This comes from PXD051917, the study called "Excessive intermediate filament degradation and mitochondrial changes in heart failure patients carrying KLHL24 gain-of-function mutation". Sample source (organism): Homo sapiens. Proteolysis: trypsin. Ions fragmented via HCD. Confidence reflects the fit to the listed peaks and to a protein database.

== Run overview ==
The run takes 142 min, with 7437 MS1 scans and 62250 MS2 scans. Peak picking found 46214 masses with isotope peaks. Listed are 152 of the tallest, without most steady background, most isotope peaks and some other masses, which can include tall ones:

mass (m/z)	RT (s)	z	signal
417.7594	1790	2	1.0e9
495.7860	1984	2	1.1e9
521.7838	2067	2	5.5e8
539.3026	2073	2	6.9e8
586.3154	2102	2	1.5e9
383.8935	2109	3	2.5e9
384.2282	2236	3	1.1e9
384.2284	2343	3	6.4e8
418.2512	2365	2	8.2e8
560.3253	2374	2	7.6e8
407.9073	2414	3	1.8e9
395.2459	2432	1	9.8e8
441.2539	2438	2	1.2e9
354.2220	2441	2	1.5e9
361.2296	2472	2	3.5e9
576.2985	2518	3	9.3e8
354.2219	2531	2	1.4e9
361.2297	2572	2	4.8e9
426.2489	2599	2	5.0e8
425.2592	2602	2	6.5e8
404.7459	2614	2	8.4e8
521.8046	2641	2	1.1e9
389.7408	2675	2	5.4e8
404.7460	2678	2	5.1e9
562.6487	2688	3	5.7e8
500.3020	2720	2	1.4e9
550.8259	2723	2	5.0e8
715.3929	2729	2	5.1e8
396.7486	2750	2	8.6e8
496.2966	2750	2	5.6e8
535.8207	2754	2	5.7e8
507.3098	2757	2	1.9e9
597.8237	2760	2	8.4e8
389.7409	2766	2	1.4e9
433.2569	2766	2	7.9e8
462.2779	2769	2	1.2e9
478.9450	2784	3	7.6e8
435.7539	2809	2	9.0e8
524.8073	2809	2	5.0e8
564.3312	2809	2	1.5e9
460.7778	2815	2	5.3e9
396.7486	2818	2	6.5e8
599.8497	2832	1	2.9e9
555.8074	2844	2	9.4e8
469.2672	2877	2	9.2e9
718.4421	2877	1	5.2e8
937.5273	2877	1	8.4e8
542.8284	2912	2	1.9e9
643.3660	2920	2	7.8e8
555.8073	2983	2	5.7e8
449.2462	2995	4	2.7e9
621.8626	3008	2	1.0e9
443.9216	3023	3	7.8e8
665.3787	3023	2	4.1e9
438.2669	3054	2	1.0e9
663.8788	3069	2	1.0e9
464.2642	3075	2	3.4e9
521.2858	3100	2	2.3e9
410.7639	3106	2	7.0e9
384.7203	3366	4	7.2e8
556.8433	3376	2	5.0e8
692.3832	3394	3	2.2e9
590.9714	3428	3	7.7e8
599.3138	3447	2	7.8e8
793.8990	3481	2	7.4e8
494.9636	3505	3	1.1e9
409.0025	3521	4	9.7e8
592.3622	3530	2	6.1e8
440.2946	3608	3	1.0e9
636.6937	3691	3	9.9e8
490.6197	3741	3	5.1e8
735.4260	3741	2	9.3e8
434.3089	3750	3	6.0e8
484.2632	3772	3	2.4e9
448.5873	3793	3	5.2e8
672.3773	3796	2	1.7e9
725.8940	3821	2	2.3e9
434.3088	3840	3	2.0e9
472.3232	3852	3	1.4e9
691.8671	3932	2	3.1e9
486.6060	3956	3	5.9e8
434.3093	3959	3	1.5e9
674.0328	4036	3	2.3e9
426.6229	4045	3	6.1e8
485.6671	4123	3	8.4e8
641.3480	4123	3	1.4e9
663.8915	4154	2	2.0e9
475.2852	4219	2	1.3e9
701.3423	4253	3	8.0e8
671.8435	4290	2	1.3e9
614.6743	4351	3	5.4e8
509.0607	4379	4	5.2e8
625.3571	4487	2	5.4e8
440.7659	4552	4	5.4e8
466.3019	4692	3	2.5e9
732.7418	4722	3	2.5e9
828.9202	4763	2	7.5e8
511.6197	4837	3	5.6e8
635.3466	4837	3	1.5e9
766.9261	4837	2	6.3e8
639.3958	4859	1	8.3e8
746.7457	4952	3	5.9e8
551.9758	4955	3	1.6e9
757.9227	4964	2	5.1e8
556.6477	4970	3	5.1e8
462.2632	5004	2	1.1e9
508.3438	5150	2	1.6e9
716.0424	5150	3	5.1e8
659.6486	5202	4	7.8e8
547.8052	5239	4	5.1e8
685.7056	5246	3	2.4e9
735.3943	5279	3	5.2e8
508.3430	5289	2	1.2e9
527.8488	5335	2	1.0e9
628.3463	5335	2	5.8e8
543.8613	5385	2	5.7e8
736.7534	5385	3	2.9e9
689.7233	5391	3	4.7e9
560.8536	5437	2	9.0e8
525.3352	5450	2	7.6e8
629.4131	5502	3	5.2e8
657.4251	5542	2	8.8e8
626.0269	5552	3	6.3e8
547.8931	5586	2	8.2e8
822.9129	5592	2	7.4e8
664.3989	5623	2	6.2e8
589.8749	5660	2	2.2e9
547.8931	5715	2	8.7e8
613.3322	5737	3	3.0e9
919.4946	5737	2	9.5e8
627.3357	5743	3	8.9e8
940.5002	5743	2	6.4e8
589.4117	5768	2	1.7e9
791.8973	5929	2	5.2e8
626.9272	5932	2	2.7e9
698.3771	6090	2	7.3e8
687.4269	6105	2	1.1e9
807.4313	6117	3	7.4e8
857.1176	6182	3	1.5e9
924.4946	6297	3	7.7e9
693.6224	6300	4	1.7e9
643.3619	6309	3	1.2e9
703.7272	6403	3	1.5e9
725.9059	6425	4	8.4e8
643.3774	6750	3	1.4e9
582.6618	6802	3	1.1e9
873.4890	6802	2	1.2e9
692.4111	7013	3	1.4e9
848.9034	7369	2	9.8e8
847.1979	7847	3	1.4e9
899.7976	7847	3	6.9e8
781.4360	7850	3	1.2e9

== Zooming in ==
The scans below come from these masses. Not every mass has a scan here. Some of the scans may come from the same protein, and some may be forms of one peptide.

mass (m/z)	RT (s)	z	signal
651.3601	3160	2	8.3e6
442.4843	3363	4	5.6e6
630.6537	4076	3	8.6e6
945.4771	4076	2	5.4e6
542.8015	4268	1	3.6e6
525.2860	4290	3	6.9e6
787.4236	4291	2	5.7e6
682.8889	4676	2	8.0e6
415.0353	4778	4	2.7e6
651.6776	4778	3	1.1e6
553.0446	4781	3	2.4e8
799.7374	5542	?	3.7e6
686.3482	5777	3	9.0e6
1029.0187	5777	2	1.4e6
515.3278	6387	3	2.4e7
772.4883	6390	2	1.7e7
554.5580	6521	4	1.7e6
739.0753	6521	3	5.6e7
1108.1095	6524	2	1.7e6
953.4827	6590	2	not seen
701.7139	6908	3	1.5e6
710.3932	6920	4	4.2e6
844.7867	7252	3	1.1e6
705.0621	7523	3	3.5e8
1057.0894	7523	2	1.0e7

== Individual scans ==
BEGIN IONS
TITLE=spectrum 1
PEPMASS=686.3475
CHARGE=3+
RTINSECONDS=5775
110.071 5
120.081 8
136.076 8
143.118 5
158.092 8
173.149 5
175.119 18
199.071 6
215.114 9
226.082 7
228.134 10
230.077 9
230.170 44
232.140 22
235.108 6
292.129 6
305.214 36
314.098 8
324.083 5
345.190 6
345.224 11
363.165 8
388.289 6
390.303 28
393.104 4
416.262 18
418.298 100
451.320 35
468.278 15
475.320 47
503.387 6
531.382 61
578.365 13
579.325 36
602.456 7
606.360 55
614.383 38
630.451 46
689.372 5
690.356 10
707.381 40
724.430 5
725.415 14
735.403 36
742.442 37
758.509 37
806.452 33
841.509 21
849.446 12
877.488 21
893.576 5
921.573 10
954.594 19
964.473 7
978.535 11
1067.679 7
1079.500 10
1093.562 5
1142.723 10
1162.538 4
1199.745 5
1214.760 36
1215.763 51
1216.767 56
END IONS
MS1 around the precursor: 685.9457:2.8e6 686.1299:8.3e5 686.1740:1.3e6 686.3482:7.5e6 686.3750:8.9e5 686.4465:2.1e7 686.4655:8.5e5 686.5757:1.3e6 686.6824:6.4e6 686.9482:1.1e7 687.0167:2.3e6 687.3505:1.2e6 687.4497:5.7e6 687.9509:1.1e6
Identified fragments: {"imm Y": 136.076, "y1-NH3": 158.092, "y1": 175.119, "y2-NH3": 215.114, "internal-VQ": 228.134, "internal-ND": 230.077, "y2": 232.140, "internal-YA": 235.108, "internal-QY": 292.129, "cleaved tag": 305.214, "y3": 345.224, "internal-QYA": 363.165, "a1": 390.303, "y4": 416.262, "b1": 418.298, "b2": 475.320, "a3": 578.365, "y5": 579.325, "b3": 606.360, "y6-NH3": 690.356, "y6": 707.381, "b4": 735.403, "y7": 806.452, "b5": 849.446, "y8": 877.488, "b6": 964.473, "y9": 978.535, "b7": 1079.500, "y10": 1093.562, "b8-H2O": 1162.538}
Match: (tmtpro)-LGMENDDTAVQYAIGR
Chance of being right: 99%
Other candidates: none
Source protein: Cleavage stimulation factor subunit 1 (CSTF1, Q05048)

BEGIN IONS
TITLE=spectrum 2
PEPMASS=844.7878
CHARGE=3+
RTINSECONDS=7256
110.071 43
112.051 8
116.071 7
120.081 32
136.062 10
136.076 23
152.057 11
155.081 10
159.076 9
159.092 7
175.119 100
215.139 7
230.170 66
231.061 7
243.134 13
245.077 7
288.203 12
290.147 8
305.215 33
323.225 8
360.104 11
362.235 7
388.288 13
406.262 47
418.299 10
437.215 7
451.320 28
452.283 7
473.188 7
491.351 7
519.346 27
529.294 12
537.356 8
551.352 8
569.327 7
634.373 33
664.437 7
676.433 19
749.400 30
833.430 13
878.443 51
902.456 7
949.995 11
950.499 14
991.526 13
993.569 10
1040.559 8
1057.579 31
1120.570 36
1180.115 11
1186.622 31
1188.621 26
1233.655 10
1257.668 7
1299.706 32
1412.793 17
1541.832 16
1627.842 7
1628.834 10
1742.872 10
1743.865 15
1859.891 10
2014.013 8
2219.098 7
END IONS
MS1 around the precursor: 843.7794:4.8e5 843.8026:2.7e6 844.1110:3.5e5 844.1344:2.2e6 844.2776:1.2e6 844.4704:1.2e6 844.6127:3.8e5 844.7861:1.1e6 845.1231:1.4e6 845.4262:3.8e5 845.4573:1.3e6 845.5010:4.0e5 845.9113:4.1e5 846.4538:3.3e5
Identified fragments: {"imm F": 120.081, "y1": 175.119, "internal-EL-CO": 215.139, "internal-N(deam)D": 231.061, "internal-EL": 243.134, "internal-DE": 245.077, "y2": 290.147, "cleaved tag": 305.215, "internal-N(deam)DE": 360.104, "b1": 406.262, "y3": 437.215, "internal-LN(deam)DE": 473.188, "a2": 491.351, "b2": 519.346, "y6 2+": 529.294, "b3": 634.373, "b4": 749.400, "b5": 878.443, "y13 2+": 949.995, "y13 2+ iso1": 950.499, "b6": 991.526, "y6-NH3": 1040.559, "y6": 1057.579, "b7": 1120.570, "y7": 1186.622, "b8": 1233.655, "y8": 1299.706, "y9": 1412.793, "y10": 1541.832, "y14": 2014.013}
Match: (tmtpro)-TLN(deam)DELEIIEGMK(tmtpro)FDR
Chance of being right: 99%
Other candidates: none
Source protein: 60 kDa heat shock protein, mitochondrial (HSPD1, P10809)

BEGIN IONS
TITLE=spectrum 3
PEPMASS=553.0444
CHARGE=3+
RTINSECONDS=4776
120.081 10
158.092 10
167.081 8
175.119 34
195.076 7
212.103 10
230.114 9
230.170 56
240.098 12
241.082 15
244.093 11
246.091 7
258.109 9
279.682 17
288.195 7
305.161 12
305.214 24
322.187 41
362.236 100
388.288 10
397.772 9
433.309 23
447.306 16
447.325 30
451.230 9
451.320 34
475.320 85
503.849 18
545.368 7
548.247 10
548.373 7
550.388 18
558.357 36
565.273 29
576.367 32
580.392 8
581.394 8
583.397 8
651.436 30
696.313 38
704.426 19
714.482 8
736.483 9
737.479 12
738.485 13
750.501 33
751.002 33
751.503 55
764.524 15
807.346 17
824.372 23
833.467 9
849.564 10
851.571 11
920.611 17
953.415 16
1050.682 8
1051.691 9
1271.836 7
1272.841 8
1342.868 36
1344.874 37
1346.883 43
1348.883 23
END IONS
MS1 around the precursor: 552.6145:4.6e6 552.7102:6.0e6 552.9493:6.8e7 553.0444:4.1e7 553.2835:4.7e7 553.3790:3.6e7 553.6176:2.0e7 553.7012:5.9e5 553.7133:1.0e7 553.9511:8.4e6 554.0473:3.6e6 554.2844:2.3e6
Identified fragments: {"cleaved tag": 305.214, "b2 2+": 397.772, "y1-H2O": 433.309, "b3 2+": 447.306, "y1": 451.320, "b4 2+": 503.849, "b5-H2O 2+": 545.368, "y2": 550.388, "y3": 651.436, "y4": 764.524, "y6": 920.611}
Match: (tmtpro)-K(tmtpro)GVITVK(tmtpro)
Chance of being right: 90%
Other candidates: none
Source protein: 60 kDa heat shock protein, mitochondrial (HSPD1, P10809)
Probable co-eluting peptide: (tmtpro)-GITQEQMNEFR (3+), giving y1 175.119, y2 322.187, y3 451.230, b2 475.320, y4 565.273, b3 576.367, y5 696.313, b4 704.426, y6 824.372, b5 833.467, y7 953.415

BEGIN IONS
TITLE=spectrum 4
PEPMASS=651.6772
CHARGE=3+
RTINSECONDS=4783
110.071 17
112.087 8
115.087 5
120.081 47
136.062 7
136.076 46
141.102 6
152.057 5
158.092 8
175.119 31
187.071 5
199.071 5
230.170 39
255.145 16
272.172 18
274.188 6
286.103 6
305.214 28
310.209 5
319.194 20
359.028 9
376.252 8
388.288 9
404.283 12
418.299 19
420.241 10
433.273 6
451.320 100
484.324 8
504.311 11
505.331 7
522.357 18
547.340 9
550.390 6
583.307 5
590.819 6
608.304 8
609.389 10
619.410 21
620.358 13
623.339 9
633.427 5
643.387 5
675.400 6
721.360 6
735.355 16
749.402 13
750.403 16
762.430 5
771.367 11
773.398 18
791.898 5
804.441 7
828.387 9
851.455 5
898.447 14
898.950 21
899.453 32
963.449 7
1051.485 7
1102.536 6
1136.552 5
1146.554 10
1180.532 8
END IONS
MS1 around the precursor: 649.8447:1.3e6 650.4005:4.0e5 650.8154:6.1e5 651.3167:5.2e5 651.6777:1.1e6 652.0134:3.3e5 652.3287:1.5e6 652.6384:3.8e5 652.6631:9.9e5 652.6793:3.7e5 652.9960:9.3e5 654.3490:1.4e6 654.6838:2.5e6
Identified fragments: {"imm R-NH3": 112.087, "imm Y": 136.076, "y1-NH3": 158.092, "y1": 175.119, "y2-NH3": 255.145, "y2": 272.172, "cleaved tag": 305.214, "b1": 376.252, "y4": 484.324, "b2": 504.311, "b7 2+": 590.819, "b3-NH3": 643.387, "b9 2+": 735.355, "y6": 773.398, "b10 2+": 791.898, "y8": 1051.485, "y9": 1180.532}
Match: (tmtpro)-AQRIEYDC(cam)ELVPR
Chance of being right: 99%
Other candidates: none
Source protein: Protein RCC2 (RCC2, Q9P258)
Probable co-eluting peptide: (tmtpro)-MDGYGEESYPAK(tmtpro) (3+), giving y1 451.320, y2 522.357, b3 608.304, y3 619.410, b4 771.367, b5 828.387

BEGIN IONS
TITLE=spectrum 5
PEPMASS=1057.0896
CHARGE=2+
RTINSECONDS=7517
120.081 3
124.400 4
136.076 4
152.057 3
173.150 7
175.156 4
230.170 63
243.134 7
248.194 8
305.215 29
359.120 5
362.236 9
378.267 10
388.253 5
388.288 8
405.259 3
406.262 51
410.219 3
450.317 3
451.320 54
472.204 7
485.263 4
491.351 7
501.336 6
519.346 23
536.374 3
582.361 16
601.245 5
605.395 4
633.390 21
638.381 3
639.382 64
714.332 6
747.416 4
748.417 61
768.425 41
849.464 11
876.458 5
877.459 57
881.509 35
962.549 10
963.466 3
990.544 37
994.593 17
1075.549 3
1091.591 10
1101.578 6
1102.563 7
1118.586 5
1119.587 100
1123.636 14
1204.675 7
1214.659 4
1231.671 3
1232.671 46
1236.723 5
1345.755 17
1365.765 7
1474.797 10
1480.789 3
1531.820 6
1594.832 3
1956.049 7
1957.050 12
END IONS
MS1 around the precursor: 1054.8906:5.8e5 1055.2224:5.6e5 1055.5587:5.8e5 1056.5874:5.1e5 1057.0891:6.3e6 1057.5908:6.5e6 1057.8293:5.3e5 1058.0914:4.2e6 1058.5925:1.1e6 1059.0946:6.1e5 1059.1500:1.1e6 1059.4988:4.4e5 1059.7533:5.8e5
Relative to scan 2, the neutral mass is about 419.18 Da lighter. The peaks in common include that scan's b1 and b2. Moved by the same mass: scan 2's y14 to 1594.832 (y11 here).
Identified fragments: {"internal-EL": 243.134, "cleaved tag": 305.215, "internal-NDE": 359.120, "a1": 378.267, "b1": 406.262, "y1": 451.320, "internal-LNDE": 472.204, "internal-ELEI": 485.263, "a2": 491.351, "b2-H2O": 501.336, "b2": 519.346, "y2": 582.361, "a3": 605.395, "b3": 633.390, "y3": 639.382, "b4": 748.417, "y4": 768.425, "a5": 849.464, "b5": 877.459, "y5": 881.509, "a6": 962.549, "b6": 990.544, "y6": 994.593, "a7": 1091.591, "b7-H2O": 1101.578, "b7-NH3": 1102.563, "b7": 1119.587, "y7": 1123.636, "a8": 1204.675, "b8-H2O": 1214.659, "b8": 1232.671, "y8": 1236.723, "b9": 1345.755, "y9": 1365.765, "b10": 1474.797, "y10": 1480.789, "b11": 1531.820, "y11": 1594.832}
Match: (tmtpro)-TLNDELEIIEGMK(tmtpro)
Chance of being right: 99%
Other candidates: none
Source protein: 60 kDa heat shock protein, mitochondrial (HSPD1, P10809)

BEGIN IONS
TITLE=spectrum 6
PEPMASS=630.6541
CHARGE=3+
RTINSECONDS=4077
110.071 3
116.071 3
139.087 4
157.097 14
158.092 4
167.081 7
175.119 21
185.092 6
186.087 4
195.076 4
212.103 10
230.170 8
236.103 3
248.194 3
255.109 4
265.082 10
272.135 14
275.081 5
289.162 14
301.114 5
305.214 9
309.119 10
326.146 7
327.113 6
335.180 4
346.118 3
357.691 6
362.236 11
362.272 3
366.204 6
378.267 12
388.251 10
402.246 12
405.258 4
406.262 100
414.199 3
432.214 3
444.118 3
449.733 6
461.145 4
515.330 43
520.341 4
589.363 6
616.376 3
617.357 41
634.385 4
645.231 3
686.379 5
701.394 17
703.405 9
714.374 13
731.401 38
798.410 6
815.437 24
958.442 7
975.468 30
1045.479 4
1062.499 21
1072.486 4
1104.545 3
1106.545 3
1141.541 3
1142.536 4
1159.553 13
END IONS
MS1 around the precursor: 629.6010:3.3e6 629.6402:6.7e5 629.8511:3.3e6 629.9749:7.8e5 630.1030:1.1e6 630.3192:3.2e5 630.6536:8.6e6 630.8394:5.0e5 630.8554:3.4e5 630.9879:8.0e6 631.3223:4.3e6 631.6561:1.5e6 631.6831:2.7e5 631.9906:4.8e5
Identified fragments: {"internal-PS-CO": 157.097, "y1-NH3": 158.092, "internal-PS-H2O": 167.081, "y1": 175.119, "internal-PS": 185.092, "internal-NA": 186.087, "internal-PN": 212.103, "y2-NH3": 272.135, "internal-C(cam)N": 275.081, "y2": 289.162, "internal-NAD": 301.114, "cleaved tag": 305.214, "internal-PNN": 326.146, "internal-C(cam)NA": 346.118, "a1": 378.267, "y3": 402.246, "b1": 406.262, "internal-NADL": 414.199, "internal-C(cam)NAD": 461.145, "y4": 515.330, "a3": 589.363, "b3": 617.357, "internal-PSC(cam)NAD": 645.231, "y6": 701.394, "a4": 703.405, "b4-NH3": 714.374, "b4": 731.401, "y7-NH3": 798.410, "y7": 815.437, "y8-NH3": 958.442, "y8": 975.468, "y9-NH3": 1045.479, "y9": 1062.499, "y10-H2O": 1141.541, "y10-NH3": 1142.536, "y10": 1159.553}
Match: (tmtpro)-TPNNPSC(cam)NADLINR
Chance of being right: 99%
Other candidates: none
Source protein: Voltage-dependent calcium channel subunit alpha-2/delta-1 (CACNA2D1, P54289)

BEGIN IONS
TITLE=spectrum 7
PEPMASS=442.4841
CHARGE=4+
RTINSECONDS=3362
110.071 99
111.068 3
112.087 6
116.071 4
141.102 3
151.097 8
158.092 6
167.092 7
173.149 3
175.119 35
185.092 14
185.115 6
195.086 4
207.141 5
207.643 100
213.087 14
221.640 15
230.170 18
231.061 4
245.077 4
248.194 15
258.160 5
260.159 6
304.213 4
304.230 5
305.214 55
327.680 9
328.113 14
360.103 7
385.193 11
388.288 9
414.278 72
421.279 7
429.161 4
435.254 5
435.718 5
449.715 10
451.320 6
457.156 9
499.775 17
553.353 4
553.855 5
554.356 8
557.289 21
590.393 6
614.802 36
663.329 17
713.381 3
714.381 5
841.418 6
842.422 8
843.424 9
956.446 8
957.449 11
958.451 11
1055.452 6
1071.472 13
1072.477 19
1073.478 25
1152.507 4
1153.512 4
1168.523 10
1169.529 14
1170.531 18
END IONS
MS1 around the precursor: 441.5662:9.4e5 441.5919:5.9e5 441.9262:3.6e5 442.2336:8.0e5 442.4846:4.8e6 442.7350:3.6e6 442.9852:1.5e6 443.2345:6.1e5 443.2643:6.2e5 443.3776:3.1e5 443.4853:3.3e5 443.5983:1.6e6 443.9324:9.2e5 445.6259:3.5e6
Identified fragments: {"imm H": 110.071, "imm R-NH3": 112.087, "y1-NH3": 158.092, "y1": 175.119, "internal-PD-CO": 185.092, "internal-PD": 213.087, "b1 2+": 221.640, "internal-DD": 231.061, "internal-DE": 245.077, "y2 2+": 304.213, "cleaved tag": 305.214, "b3 2+": 327.680, "internal-PDD": 328.113, "internal-DDE": 360.103, "b4 2+": 385.193, "a1": 414.278, "y4 2+": 435.254, "b5 2+": 449.715, "internal-PDDE": 457.156, "y5 2+": 499.775, "y6 2+": 557.289, "y2-NH3": 590.393, "y7 2+": 614.802, "y8 2+": 663.329}
Match: (tmtpro)-HPDDEMMK(tmtpro)R
Chance of being right: 99%
Other candidates: none
Source protein: Cartilage-associated protein (CRTAP, O75718)

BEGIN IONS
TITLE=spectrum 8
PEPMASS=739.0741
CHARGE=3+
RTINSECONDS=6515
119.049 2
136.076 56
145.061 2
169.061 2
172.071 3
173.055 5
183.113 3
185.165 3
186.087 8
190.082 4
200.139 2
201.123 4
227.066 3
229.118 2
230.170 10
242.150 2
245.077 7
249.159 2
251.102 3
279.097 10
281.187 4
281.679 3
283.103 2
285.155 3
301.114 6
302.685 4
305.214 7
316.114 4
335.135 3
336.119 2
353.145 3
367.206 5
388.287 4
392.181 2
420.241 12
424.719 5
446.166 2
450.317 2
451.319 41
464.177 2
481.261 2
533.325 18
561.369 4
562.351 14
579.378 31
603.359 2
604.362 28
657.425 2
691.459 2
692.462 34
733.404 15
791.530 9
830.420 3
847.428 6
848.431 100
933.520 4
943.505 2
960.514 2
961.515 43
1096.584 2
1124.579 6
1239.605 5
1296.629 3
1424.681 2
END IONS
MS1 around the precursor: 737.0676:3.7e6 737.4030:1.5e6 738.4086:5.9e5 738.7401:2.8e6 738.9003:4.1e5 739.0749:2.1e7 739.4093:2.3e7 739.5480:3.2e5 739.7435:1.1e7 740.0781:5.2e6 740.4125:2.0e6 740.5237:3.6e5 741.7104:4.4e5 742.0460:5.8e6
Identified fragments: {"imm Y": 136.076, "internal-DG-CO": 145.061, "internal-DG": 173.055, "internal-GQ": 186.087, "internal-DL-CO": 201.123, "internal-ED-H2O": 227.066, "internal-DL": 229.118, "internal-LQ": 242.150, "internal-ED": 245.077, "internal-YD-CO": 251.102, "internal-YD": 279.097, "y2-NH3 2+": 281.679, "internal-GQV": 285.155, "internal-DGQ": 301.114, "cleaved tag": 305.214, "internal-AED": 316.114, "internal-YDG": 336.119, "internal-DLY": 392.181, "b1": 420.241, "y1": 451.319, "internal-YDGQ": 464.177, "b2": 533.325, "y2-H2O": 561.369, "y2-NH3": 562.351, "y2": 579.378, "b3": 604.362, "y3": 692.462, "b4": 733.404, "y4": 791.530, "b5-H2O": 830.420, "b5": 848.431, "a6": 933.520, "b6-H2O": 943.505, "b6": 961.515, "a7": 1096.584, "b7": 1124.579, "b8": 1239.605, "b9": 1296.629, "b10": 1424.681}
Match: (tmtpro)-DLAEDLYDGQVLQK(tmtpro)
Chance of being right: 99%
Other candidates: none
Source protein: Alpha-parvin (PARVA, Q9NVD7)

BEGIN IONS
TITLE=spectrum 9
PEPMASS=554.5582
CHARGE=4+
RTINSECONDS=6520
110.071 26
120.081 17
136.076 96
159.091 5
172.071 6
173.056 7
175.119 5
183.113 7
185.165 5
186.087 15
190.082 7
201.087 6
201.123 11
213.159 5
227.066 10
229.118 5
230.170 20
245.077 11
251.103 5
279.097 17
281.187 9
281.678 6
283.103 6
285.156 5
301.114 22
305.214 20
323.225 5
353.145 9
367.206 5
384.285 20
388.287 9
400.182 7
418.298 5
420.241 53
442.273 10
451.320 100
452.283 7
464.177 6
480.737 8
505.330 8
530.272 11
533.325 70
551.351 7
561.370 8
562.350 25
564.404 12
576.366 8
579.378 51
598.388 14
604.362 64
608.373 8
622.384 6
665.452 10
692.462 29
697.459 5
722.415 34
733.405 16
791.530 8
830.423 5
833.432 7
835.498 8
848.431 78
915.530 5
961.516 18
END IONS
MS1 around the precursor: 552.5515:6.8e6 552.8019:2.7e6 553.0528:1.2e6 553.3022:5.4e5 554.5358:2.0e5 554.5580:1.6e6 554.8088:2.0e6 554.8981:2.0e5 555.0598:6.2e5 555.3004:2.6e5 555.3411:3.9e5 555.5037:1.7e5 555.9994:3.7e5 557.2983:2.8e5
The same neutral mass as scan 8, at another charge and at about the same time. Recurring here: that scan's b3, b4, b5, b6, y1, y2, y3 and y4.
Identified fragments: {"imm Y": 136.076, "internal-DG": 173.056, "internal-VL-CO": 185.165, "internal-GQ": 186.087, "internal-AE": 201.087, "internal-DL-CO": 201.123, "internal-VL": 213.159, "internal-ED-H2O": 227.066, "internal-DL": 229.118, "internal-ED": 245.077, "internal-YD-CO": 251.103, "internal-YD": 279.097, "y2-NH3 2+": 281.678, "internal-GQV": 285.156, "internal-DGQ": 301.114, "cleaved tag": 305.214, "internal-DGQV": 400.182, "b1": 420.241, "y1": 451.320, "internal-YDGQ": 464.177, "a2": 505.330, "b2": 533.325, "y2-H2O": 561.370, "y2-NH3": 562.350, "a3": 576.366, "y2": 579.378, "b3": 604.362, "y3": 692.462, "b4": 733.405, "y4": 791.530, "b5-H2O": 830.423, "y12-NH3 2+": 833.432, "b5": 848.431, "b6": 961.516}
Match: (tmtpro)-DLAEDLYDGQVLQK(tmtpro)
Chance of being right: 99%
Other candidates: none
Source protein: Alpha-parvin (PARVA, Q9NVD7)
Probable co-eluting peptide: (tmtpro)-FVGNIYTLK(tmtpro) (3+), giving b2 551.351, y2 564.404, b3 608.373, y3 665.452, b4 722.415, b5 835.498

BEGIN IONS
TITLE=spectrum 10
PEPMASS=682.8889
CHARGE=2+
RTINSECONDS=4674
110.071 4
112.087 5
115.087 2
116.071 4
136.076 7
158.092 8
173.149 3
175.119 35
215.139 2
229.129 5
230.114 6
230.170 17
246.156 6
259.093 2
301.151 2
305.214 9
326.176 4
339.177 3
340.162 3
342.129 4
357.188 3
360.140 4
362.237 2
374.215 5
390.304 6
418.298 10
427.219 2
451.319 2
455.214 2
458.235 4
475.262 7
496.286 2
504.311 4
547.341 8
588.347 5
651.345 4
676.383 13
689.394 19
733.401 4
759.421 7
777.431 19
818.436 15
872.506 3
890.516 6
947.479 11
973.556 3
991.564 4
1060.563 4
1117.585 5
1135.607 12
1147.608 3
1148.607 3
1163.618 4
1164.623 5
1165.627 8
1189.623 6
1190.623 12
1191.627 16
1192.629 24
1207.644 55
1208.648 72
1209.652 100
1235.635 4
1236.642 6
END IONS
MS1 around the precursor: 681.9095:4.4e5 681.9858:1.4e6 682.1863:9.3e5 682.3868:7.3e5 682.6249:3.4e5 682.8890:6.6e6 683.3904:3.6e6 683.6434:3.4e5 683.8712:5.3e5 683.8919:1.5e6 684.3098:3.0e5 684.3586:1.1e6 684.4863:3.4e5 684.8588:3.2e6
Identified fragments: {"imm R-NH3": 112.087, "y1-NH3": 158.092, "y1": 175.119, "y2-NH3": 229.129, "y2": 246.156, "internal-TQA": 301.151, "cleaved tag": 305.214, "internal-EET-H2O": 342.129, "y3-NH3": 357.188, "internal-EET": 360.140, "y3": 374.215, "a1": 390.304, "b1": 418.298, "y4-NH3": 458.235, "y4": 475.262, "b2": 547.341, "y5": 588.347, "b3": 676.383, "y6": 689.394, "b4-H2O": 759.421, "b4": 777.431, "y7": 818.436, "b5-H2O": 872.506, "b5": 890.516, "y8": 947.479, "b6-H2O": 973.556, "b6": 991.564}
Match: (tmtpro)-LEETITQAR
Chance of being right: 99%
Other candidates: none
Source protein: Voltage-dependent calcium channel subunit alpha-2/delta-1 (CACNA2D1, P54289)

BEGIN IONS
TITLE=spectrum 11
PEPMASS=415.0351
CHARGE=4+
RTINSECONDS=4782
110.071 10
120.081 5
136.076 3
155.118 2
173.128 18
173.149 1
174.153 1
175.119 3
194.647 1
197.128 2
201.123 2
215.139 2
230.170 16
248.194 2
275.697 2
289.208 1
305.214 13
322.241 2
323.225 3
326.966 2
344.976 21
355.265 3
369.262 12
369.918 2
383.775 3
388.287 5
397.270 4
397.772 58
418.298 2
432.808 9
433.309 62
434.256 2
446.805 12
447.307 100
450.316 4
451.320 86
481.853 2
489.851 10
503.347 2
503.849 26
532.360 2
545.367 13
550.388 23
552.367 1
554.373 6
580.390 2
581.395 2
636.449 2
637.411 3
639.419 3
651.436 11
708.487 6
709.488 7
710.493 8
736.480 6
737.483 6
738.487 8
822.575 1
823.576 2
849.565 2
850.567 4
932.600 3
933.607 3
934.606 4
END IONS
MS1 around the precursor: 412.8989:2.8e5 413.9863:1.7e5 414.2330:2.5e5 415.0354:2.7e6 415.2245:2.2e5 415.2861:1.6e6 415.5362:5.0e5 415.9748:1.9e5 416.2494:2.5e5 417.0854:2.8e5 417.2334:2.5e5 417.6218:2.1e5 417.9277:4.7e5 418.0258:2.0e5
The same neutral mass as scan 3, at another charge and at about the same time. Recurring here: that scan's b2 2+, b3 2+, b4 2+, y1, y2 and y3.
Identified fragments: {"internal-TV-CO": 173.128, "internal-IT-H2O": 197.128, "internal-TV": 201.123, "internal-IT": 215.139, "y2 2+": 275.697, "cleaved tag": 305.214, "b1 2+": 369.262, "b2 2+": 397.772, "y1-H2O": 433.309, "b3 2+": 447.307, "y1": 451.320, "b4 2+": 503.849, "b5-H2O 2+": 545.367, "y2": 550.388, "b5 2+": 554.373, "y3": 651.436}
Match: (tmtpro)-K(tmtpro)GVITVK(tmtpro)
Chance of being right: 99%
Other candidates: none
Source protein: 60 kDa heat shock protein, mitochondrial (HSPD1, P10809)

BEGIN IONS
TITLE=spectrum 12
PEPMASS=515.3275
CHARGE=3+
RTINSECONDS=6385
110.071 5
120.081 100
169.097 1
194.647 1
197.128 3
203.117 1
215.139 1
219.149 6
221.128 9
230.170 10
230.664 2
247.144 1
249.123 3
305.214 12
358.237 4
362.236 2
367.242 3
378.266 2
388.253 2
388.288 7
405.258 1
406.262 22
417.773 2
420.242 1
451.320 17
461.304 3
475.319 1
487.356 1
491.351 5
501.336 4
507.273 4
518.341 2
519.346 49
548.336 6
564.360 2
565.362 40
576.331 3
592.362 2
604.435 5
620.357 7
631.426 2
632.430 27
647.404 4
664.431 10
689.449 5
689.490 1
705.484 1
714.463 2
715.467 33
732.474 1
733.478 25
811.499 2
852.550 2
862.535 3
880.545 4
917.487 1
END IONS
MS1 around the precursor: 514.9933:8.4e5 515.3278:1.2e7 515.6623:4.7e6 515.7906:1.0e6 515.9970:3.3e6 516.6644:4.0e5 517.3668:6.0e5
Identified fragments: {"imm F": 120.081, "internal-IT-H2O": 197.128, "internal-IT": 215.139, "internal-FV-CO": 219.149, "internal-TF-CO": 221.128, "internal-FV": 247.144, "internal-TF": 249.123, "cleaved tag": 305.214, "a1": 378.266, "b1": 406.262, "y1": 451.320, "a2": 491.351, "b2-H2O": 501.336, "b2": 519.346, "y2-NH3": 548.336, "y2": 565.362, "a3": 604.435, "b3": 632.430, "y3-NH3": 647.404, "y3": 664.431, "a4": 705.484, "b4-H2O": 715.467, "b4": 733.478, "y4": 811.499, "a5": 852.550, "b5-H2O": 862.535, "b5": 880.545}
Match: (tmtpro)-TLITFVNK(tmtpro)
Chance of being right: 99%
Other candidates: none
Source protein: Alpha-parvin (PARVA, Q9NVD7)

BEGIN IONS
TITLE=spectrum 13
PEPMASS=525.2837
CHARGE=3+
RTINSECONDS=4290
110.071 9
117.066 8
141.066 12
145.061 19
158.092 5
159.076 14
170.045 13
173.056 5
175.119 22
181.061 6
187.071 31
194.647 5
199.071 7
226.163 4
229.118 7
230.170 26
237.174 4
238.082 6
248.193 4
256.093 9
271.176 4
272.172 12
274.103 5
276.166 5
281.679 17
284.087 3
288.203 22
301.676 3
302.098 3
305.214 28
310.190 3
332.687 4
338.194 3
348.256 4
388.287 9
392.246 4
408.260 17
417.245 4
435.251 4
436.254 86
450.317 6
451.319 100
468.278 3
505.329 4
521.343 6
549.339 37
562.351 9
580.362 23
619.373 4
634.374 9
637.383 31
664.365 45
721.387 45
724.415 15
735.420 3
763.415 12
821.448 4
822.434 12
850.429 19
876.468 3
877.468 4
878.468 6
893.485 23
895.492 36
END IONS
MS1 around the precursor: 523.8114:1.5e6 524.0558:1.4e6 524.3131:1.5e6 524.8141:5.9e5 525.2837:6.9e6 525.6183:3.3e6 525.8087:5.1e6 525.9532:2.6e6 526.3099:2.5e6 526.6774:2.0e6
Identified fragments: {"internal-SG-CO": 117.066, "internal-SG": 145.061, "internal-GE-CO": 159.076, "internal-DG": 173.056, "internal-GE": 187.071, "y1 2+": 226.163, "internal-ID": 229.118, "internal-GES-H2O": 256.093, "internal-GES": 274.103, "y2-H2O 2+": 281.679, "internal-DGE-H2O": 284.087, "internal-DGE": 302.098, "cleaved tag": 305.214, "y3-H2O 2+": 310.190, "a1": 408.260, "b1": 436.254, "y1": 451.319, "a2": 521.343, "b2": 549.339, "y2-H2O": 562.351, "y2": 580.362, "y3-H2O": 619.373, "y3": 637.383, "b3": 664.365, "b4": 721.387, "y4": 724.415, "a5": 822.434, "b5": 850.429}
Match: (tmtpro)-MIDGESGEK(tmtpro)
Chance of being right: 99%
Other candidates: none
Source protein: Voltage-dependent calcium channel subunit alpha-2/delta-1 (CACNA2D1, P54289)

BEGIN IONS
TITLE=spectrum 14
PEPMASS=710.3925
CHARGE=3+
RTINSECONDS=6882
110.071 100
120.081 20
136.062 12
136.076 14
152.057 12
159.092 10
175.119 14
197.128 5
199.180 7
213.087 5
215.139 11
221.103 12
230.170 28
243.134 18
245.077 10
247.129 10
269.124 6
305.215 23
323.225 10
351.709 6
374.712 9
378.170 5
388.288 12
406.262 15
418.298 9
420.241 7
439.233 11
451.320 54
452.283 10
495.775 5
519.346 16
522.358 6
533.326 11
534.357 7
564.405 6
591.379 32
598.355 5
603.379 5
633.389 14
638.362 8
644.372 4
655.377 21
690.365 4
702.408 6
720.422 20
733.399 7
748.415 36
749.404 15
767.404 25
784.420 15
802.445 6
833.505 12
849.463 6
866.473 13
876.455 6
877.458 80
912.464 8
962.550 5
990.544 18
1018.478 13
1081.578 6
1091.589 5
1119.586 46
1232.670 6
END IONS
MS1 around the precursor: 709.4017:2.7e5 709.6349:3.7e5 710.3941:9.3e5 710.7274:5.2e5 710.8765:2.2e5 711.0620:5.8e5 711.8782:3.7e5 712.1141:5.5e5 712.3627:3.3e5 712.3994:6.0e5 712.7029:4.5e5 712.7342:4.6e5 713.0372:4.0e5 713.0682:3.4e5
Against scan 5, the neutral mass is about 15.99 Da heavier. The peaks in common include that scan's b2, b3, b4, b5, b6, b7, b8 and y1. Shifted by that mass: scan 5's y2 to 598.355, y3 to 655.377, y4 to 784.420.
Identified fragments: {"cleaved tag": 305.215, "b1": 406.262, "y1": 451.320, "b2": 519.346, "y2-CH4SO": 534.357, "y3-CH4SO": 591.379, "y2": 598.355, "b3": 633.389, "y3": 655.377, "a4": 720.422, "b4": 748.415, "y4": 784.420, "y5-CH4SO": 833.505, "a5": 849.463, "b5": 877.458, "a6": 962.550, "b6": 990.544, "a7": 1091.589, "b7": 1119.586, "b8": 1232.670}
Match: (tmtpro)-TLNDELEIIEGM(ox)K(tmtpro)
Chance of being right: 99%
Other candidates: none
Source protein: 60 kDa heat shock protein, mitochondrial (HSPD1, P10809)

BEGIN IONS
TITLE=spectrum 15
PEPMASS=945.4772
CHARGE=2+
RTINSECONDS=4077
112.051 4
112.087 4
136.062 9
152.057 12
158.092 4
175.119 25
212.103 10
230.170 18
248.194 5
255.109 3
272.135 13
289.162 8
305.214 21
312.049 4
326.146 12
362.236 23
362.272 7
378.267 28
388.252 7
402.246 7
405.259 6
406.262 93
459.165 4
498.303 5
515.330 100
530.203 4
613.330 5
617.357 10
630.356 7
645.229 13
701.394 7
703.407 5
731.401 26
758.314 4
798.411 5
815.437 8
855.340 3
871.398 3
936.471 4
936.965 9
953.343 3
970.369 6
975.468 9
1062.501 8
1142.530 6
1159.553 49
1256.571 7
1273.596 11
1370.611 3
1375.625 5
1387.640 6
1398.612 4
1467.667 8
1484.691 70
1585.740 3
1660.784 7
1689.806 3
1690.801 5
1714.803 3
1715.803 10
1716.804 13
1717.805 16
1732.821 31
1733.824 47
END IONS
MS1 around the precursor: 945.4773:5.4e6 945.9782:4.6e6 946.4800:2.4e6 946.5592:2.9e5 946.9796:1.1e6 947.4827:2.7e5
Same neutral mass as scan 6, at another charge and at about the same time. Shared peaks include scan 6's y2, y3, y4, y6, y7, y8, y9 and y10.
Identified fragments: {"imm R-NH3": 112.087, "y1-NH3": 158.092, "y1": 175.119, "internal-PN": 212.103, "y2-NH3": 272.135, "y2": 289.162, "cleaved tag": 305.214, "internal-PNN": 326.146, "a1": 378.267, "y3": 402.246, "b1": 406.262, "internal-NPSC(cam)": 459.165, "y4-NH3": 498.303, "y4": 515.330, "internal-PSC(cam)NA": 530.203, "y5-NH3": 613.330, "b3": 617.357, "y5": 630.356, "internal-PSC(cam)NAD": 645.229, "y6": 701.394, "a4": 703.407, "b4": 731.401, "y7-NH3": 798.411, "y7": 815.437, "precursor-H2O 2+": 936.471, "precursor-NH3 2+": 936.965, "y8": 975.468, "y9": 1062.501, "y10-NH3": 1142.530, "y10": 1159.553, "y11-NH3": 1256.571, "y11": 1273.596, "y12-NH3": 1370.611, "b10": 1375.625, "y12": 1387.640, "y13-NH3": 1467.667, "y13": 1484.691}
Match: (tmtpro)-TPNNPSC(cam)NADLINR
Chance of being right: 99%
Other candidates: none
Source protein: Voltage-dependent calcium channel subunit alpha-2/delta-1 (CACNA2D1, P54289)

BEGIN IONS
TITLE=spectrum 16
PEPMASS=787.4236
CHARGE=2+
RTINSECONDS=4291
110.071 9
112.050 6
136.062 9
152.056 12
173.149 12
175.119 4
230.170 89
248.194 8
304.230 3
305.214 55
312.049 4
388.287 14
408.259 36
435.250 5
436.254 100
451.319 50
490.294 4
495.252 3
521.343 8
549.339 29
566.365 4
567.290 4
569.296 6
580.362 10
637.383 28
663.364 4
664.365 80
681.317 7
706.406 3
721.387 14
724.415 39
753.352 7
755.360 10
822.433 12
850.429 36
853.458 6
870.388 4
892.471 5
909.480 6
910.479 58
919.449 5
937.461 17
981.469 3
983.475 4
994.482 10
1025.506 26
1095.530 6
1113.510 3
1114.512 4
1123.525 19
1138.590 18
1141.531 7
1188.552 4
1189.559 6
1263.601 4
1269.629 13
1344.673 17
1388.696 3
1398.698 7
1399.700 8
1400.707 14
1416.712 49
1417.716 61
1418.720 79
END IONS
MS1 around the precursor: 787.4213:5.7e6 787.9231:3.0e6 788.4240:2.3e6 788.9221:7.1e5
Same neutral mass as scan 13, in a different charge state and at about the same time. Recurring here: that scan's b2, b3, b4, b5, y1, y2, y3 and y4.
Identified fragments: {"cleaved tag": 305.214, "a1": 408.259, "b1": 436.254, "y1": 451.319, "a2": 521.343, "b2": 549.339, "y2": 580.362, "y3": 637.383, "b3": 664.365, "y4-H2O": 706.406, "b4": 721.387, "y4": 724.415, "a5": 822.433, "b5": 850.429, "y5": 853.458, "y6-H2O": 892.471, "y6": 910.479, "b6-H2O": 919.449, "b6": 937.461, "b7": 994.482, "y7": 1025.506, "a8": 1095.530, "b8": 1123.525, "y8": 1138.590}
Match: (tmtpro)-MIDGESGEK(tmtpro)
Chance of being right: 99%
Other candidates: none
Source protein: Voltage-dependent calcium channel subunit alpha-2/delta-1 (CACNA2D1, P54289)

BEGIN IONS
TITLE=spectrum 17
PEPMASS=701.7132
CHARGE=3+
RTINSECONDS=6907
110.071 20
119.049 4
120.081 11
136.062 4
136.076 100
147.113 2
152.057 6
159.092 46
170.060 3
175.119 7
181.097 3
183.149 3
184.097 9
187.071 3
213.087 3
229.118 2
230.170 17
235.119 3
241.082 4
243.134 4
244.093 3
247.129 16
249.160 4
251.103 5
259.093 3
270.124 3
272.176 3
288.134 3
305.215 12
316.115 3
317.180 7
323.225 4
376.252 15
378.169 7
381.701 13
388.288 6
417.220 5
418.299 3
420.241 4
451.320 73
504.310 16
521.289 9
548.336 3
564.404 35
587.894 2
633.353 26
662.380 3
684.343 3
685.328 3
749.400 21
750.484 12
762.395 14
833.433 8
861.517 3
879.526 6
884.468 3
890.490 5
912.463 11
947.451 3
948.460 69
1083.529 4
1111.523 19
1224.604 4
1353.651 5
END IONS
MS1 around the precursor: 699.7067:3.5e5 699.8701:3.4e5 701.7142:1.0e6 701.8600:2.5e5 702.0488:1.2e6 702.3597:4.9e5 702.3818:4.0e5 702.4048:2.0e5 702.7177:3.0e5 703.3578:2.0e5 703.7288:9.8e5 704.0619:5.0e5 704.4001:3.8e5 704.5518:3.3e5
Identified fragments: {"imm Y": 136.076, "imm W": 159.092, "internal-AD": 187.071, "internal-EE-H2O": 241.082, "internal-IE": 243.134, "internal-EE": 259.093, "cleaved tag": 305.215, "internal-EAD": 316.115, "b1": 376.252, "y1": 451.320, "b2": 504.310, "y2": 564.404, "b3": 633.353, "y3": 750.484, "b4": 762.395, "b5": 833.433, "y4-H2O": 861.517, "y4": 879.526, "b6": 948.460, "a7": 1083.529, "b7": 1111.523, "b8": 1224.604, "b9": 1353.651}
Match: (tmtpro)-AQEEADYIEWLK(tmtpro)
Chance of being right: 99%
Other candidates: none
Source protein: Protein KRI1 homolog (KRI1, Q8N9T8)

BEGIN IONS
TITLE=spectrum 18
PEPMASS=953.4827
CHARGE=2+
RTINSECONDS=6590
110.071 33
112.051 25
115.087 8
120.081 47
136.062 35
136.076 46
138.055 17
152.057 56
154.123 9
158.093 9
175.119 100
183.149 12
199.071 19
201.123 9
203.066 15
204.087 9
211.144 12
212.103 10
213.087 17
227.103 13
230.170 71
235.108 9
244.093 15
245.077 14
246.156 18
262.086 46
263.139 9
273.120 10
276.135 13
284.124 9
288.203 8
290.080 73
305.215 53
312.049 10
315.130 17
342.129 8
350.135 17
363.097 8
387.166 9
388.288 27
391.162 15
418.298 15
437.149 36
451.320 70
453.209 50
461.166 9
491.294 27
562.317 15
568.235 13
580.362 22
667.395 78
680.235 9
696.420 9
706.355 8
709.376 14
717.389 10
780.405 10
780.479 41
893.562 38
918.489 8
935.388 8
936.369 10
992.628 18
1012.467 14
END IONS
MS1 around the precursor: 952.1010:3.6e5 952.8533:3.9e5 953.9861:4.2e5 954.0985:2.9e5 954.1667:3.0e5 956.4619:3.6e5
Identified fragments: {"imm F": 120.081, "imm Y": 136.076, "a2": 262.086, "b2": 290.080, "cleaved tag": 305.215, "internal-QDA": 315.130, "internal-DAY": 350.135, "internal-FQD": 391.162, "b3": 437.149, "y1": 451.320, "y2": 580.362, "y3": 667.395, "b5": 680.235, "y4": 780.479, "y5": 893.562, "y6": 992.628}
Match: C(cam)EFQDAYVLLSEK(tmtpro)
Chance of being right: 99%
Other candidates: none
Source protein: 60 kDa heat shock protein, mitochondrial (HSPD1, P10809)

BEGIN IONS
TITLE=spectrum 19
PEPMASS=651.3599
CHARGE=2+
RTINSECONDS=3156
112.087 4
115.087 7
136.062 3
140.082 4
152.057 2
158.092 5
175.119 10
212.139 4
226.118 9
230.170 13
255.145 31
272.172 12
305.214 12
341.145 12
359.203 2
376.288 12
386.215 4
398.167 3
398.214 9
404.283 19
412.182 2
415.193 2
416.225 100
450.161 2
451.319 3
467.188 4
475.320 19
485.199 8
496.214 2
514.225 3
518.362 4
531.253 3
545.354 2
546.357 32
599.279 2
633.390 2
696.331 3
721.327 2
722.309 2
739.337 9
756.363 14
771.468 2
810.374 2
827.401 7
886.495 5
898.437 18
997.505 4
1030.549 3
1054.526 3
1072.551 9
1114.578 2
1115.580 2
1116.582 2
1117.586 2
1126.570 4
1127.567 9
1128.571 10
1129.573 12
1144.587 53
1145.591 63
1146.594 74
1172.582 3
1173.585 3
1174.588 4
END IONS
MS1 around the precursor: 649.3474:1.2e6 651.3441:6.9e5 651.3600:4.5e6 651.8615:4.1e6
Identified fragments: {"imm R-NH3": 112.087, "y1-NH3": 158.092, "y1": 175.119, "internal-PQ": 226.118, "y2-NH3": 255.145, "y2": 272.172, "cleaved tag": 305.214, "internal-PQD": 341.145, "y3": 359.203, "a1": 376.288, "internal-PQDG": 398.167, "y4-H2O": 398.214, "b1": 404.283, "internal-APQD": 412.182, "y4": 416.225, "b2": 475.320, "internal-PQDGS": 485.199, "y5-NH3": 514.225, "a3": 518.362, "y5": 531.253, "b3": 546.357, "y7-NH3": 739.337, "y7": 756.363, "b5": 771.468, "y8-NH3": 810.374, "y8": 827.401, "b6": 886.495, "y9": 898.437, "b8": 1030.549}
Match: (tmtpro)-VAAPQDGSPR
Chance of being right: 99%
Other candidates: none
Source protein: Steroid receptor RNA activator 1 (SRA1, Q9HD15)

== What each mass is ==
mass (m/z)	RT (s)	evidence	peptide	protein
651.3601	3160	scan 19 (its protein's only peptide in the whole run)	(tmtpro)-VAAPQDGSPR	SRA1 (rests on one peptide)
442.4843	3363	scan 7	(tmtpro)-HPDDEMMK(tmtpro)R	CRTAP
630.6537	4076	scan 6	(tmtpro)-TPNNPSC(cam)NADLINR	CACNA2D1
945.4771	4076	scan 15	(tmtpro)-TPNNPSC(cam)NADLINR	CACNA2D1
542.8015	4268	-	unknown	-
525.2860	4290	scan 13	(tmtpro)-MIDGESGEK(tmtpro)	CACNA2D1
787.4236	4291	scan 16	(tmtpro)-MIDGESGEK(tmtpro)	CACNA2D1
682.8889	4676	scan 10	(tmtpro)-LEETITQAR	CACNA2D1
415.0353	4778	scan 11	(tmtpro)-K(tmtpro)GVITVK(tmtpro)	HSPD1
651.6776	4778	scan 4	(tmtpro)-AQRIEYDC(cam)ELVPR	RCC2
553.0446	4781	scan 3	(tmtpro)-K(tmtpro)GVITVK(tmtpro)	HSPD1
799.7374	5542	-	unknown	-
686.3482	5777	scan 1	(tmtpro)-LGMENDDTAVQYAIGR	CSTF1
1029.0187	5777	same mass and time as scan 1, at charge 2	(tmtpro)-LGMENDDTAVQYAIGR	CSTF1
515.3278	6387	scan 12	(tmtpro)-TLITFVNK(tmtpro)	PARVA
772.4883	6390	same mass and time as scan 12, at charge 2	(tmtpro)-TLITFVNK(tmtpro)	PARVA
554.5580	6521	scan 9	(tmtpro)-DLAEDLYDGQVLQK(tmtpro)	PARVA
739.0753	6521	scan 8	(tmtpro)-DLAEDLYDGQVLQK(tmtpro)	PARVA
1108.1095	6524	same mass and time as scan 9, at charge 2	(tmtpro)-DLAEDLYDGQVLQK(tmtpro)	PARVA
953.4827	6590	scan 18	C(cam)EFQDAYVLLSEK(tmtpro)	HSPD1
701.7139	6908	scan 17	(tmtpro)-AQEEADYIEWLK(tmtpro)	KRI1
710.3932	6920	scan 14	(tmtpro)-TLNDELEIIEGM(ox)K(tmtpro)	HSPD1
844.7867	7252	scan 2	(tmtpro)-TLN(deam)DELEIIEGMK(tmtpro)FDR	HSPD1
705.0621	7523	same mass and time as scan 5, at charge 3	(tmtpro)-TLNDELEIIEGMK(tmtpro)	HSPD1
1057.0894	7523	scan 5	(tmtpro)-TLNDELEIIEGMK(tmtpro)	HSPD1

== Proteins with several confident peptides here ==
- Scans 2, 3, 5, 11, 14 and 18: 4 peptides of 60 kDa heat shock protein, mitochondrial (HSPD1, P10809). These scans cover residues 196-202, 206-221 and 237-249 of its 573 residues.
- Scans 6, 10, 13, 15 and 16: 3 peptides of Voltage-dependent calcium channel subunit alpha-2/delta-1 (CACNA2D1, P54289). These scans cover residues 578-586, 635-643 and 691-704 of its 1103 residues.
- Scans 8, 9 and 12: 2 peptides of Alpha-parvin (PARVA, Q9NVD7). These scans cover residues 118-131 and 267-274 of its 372 residues.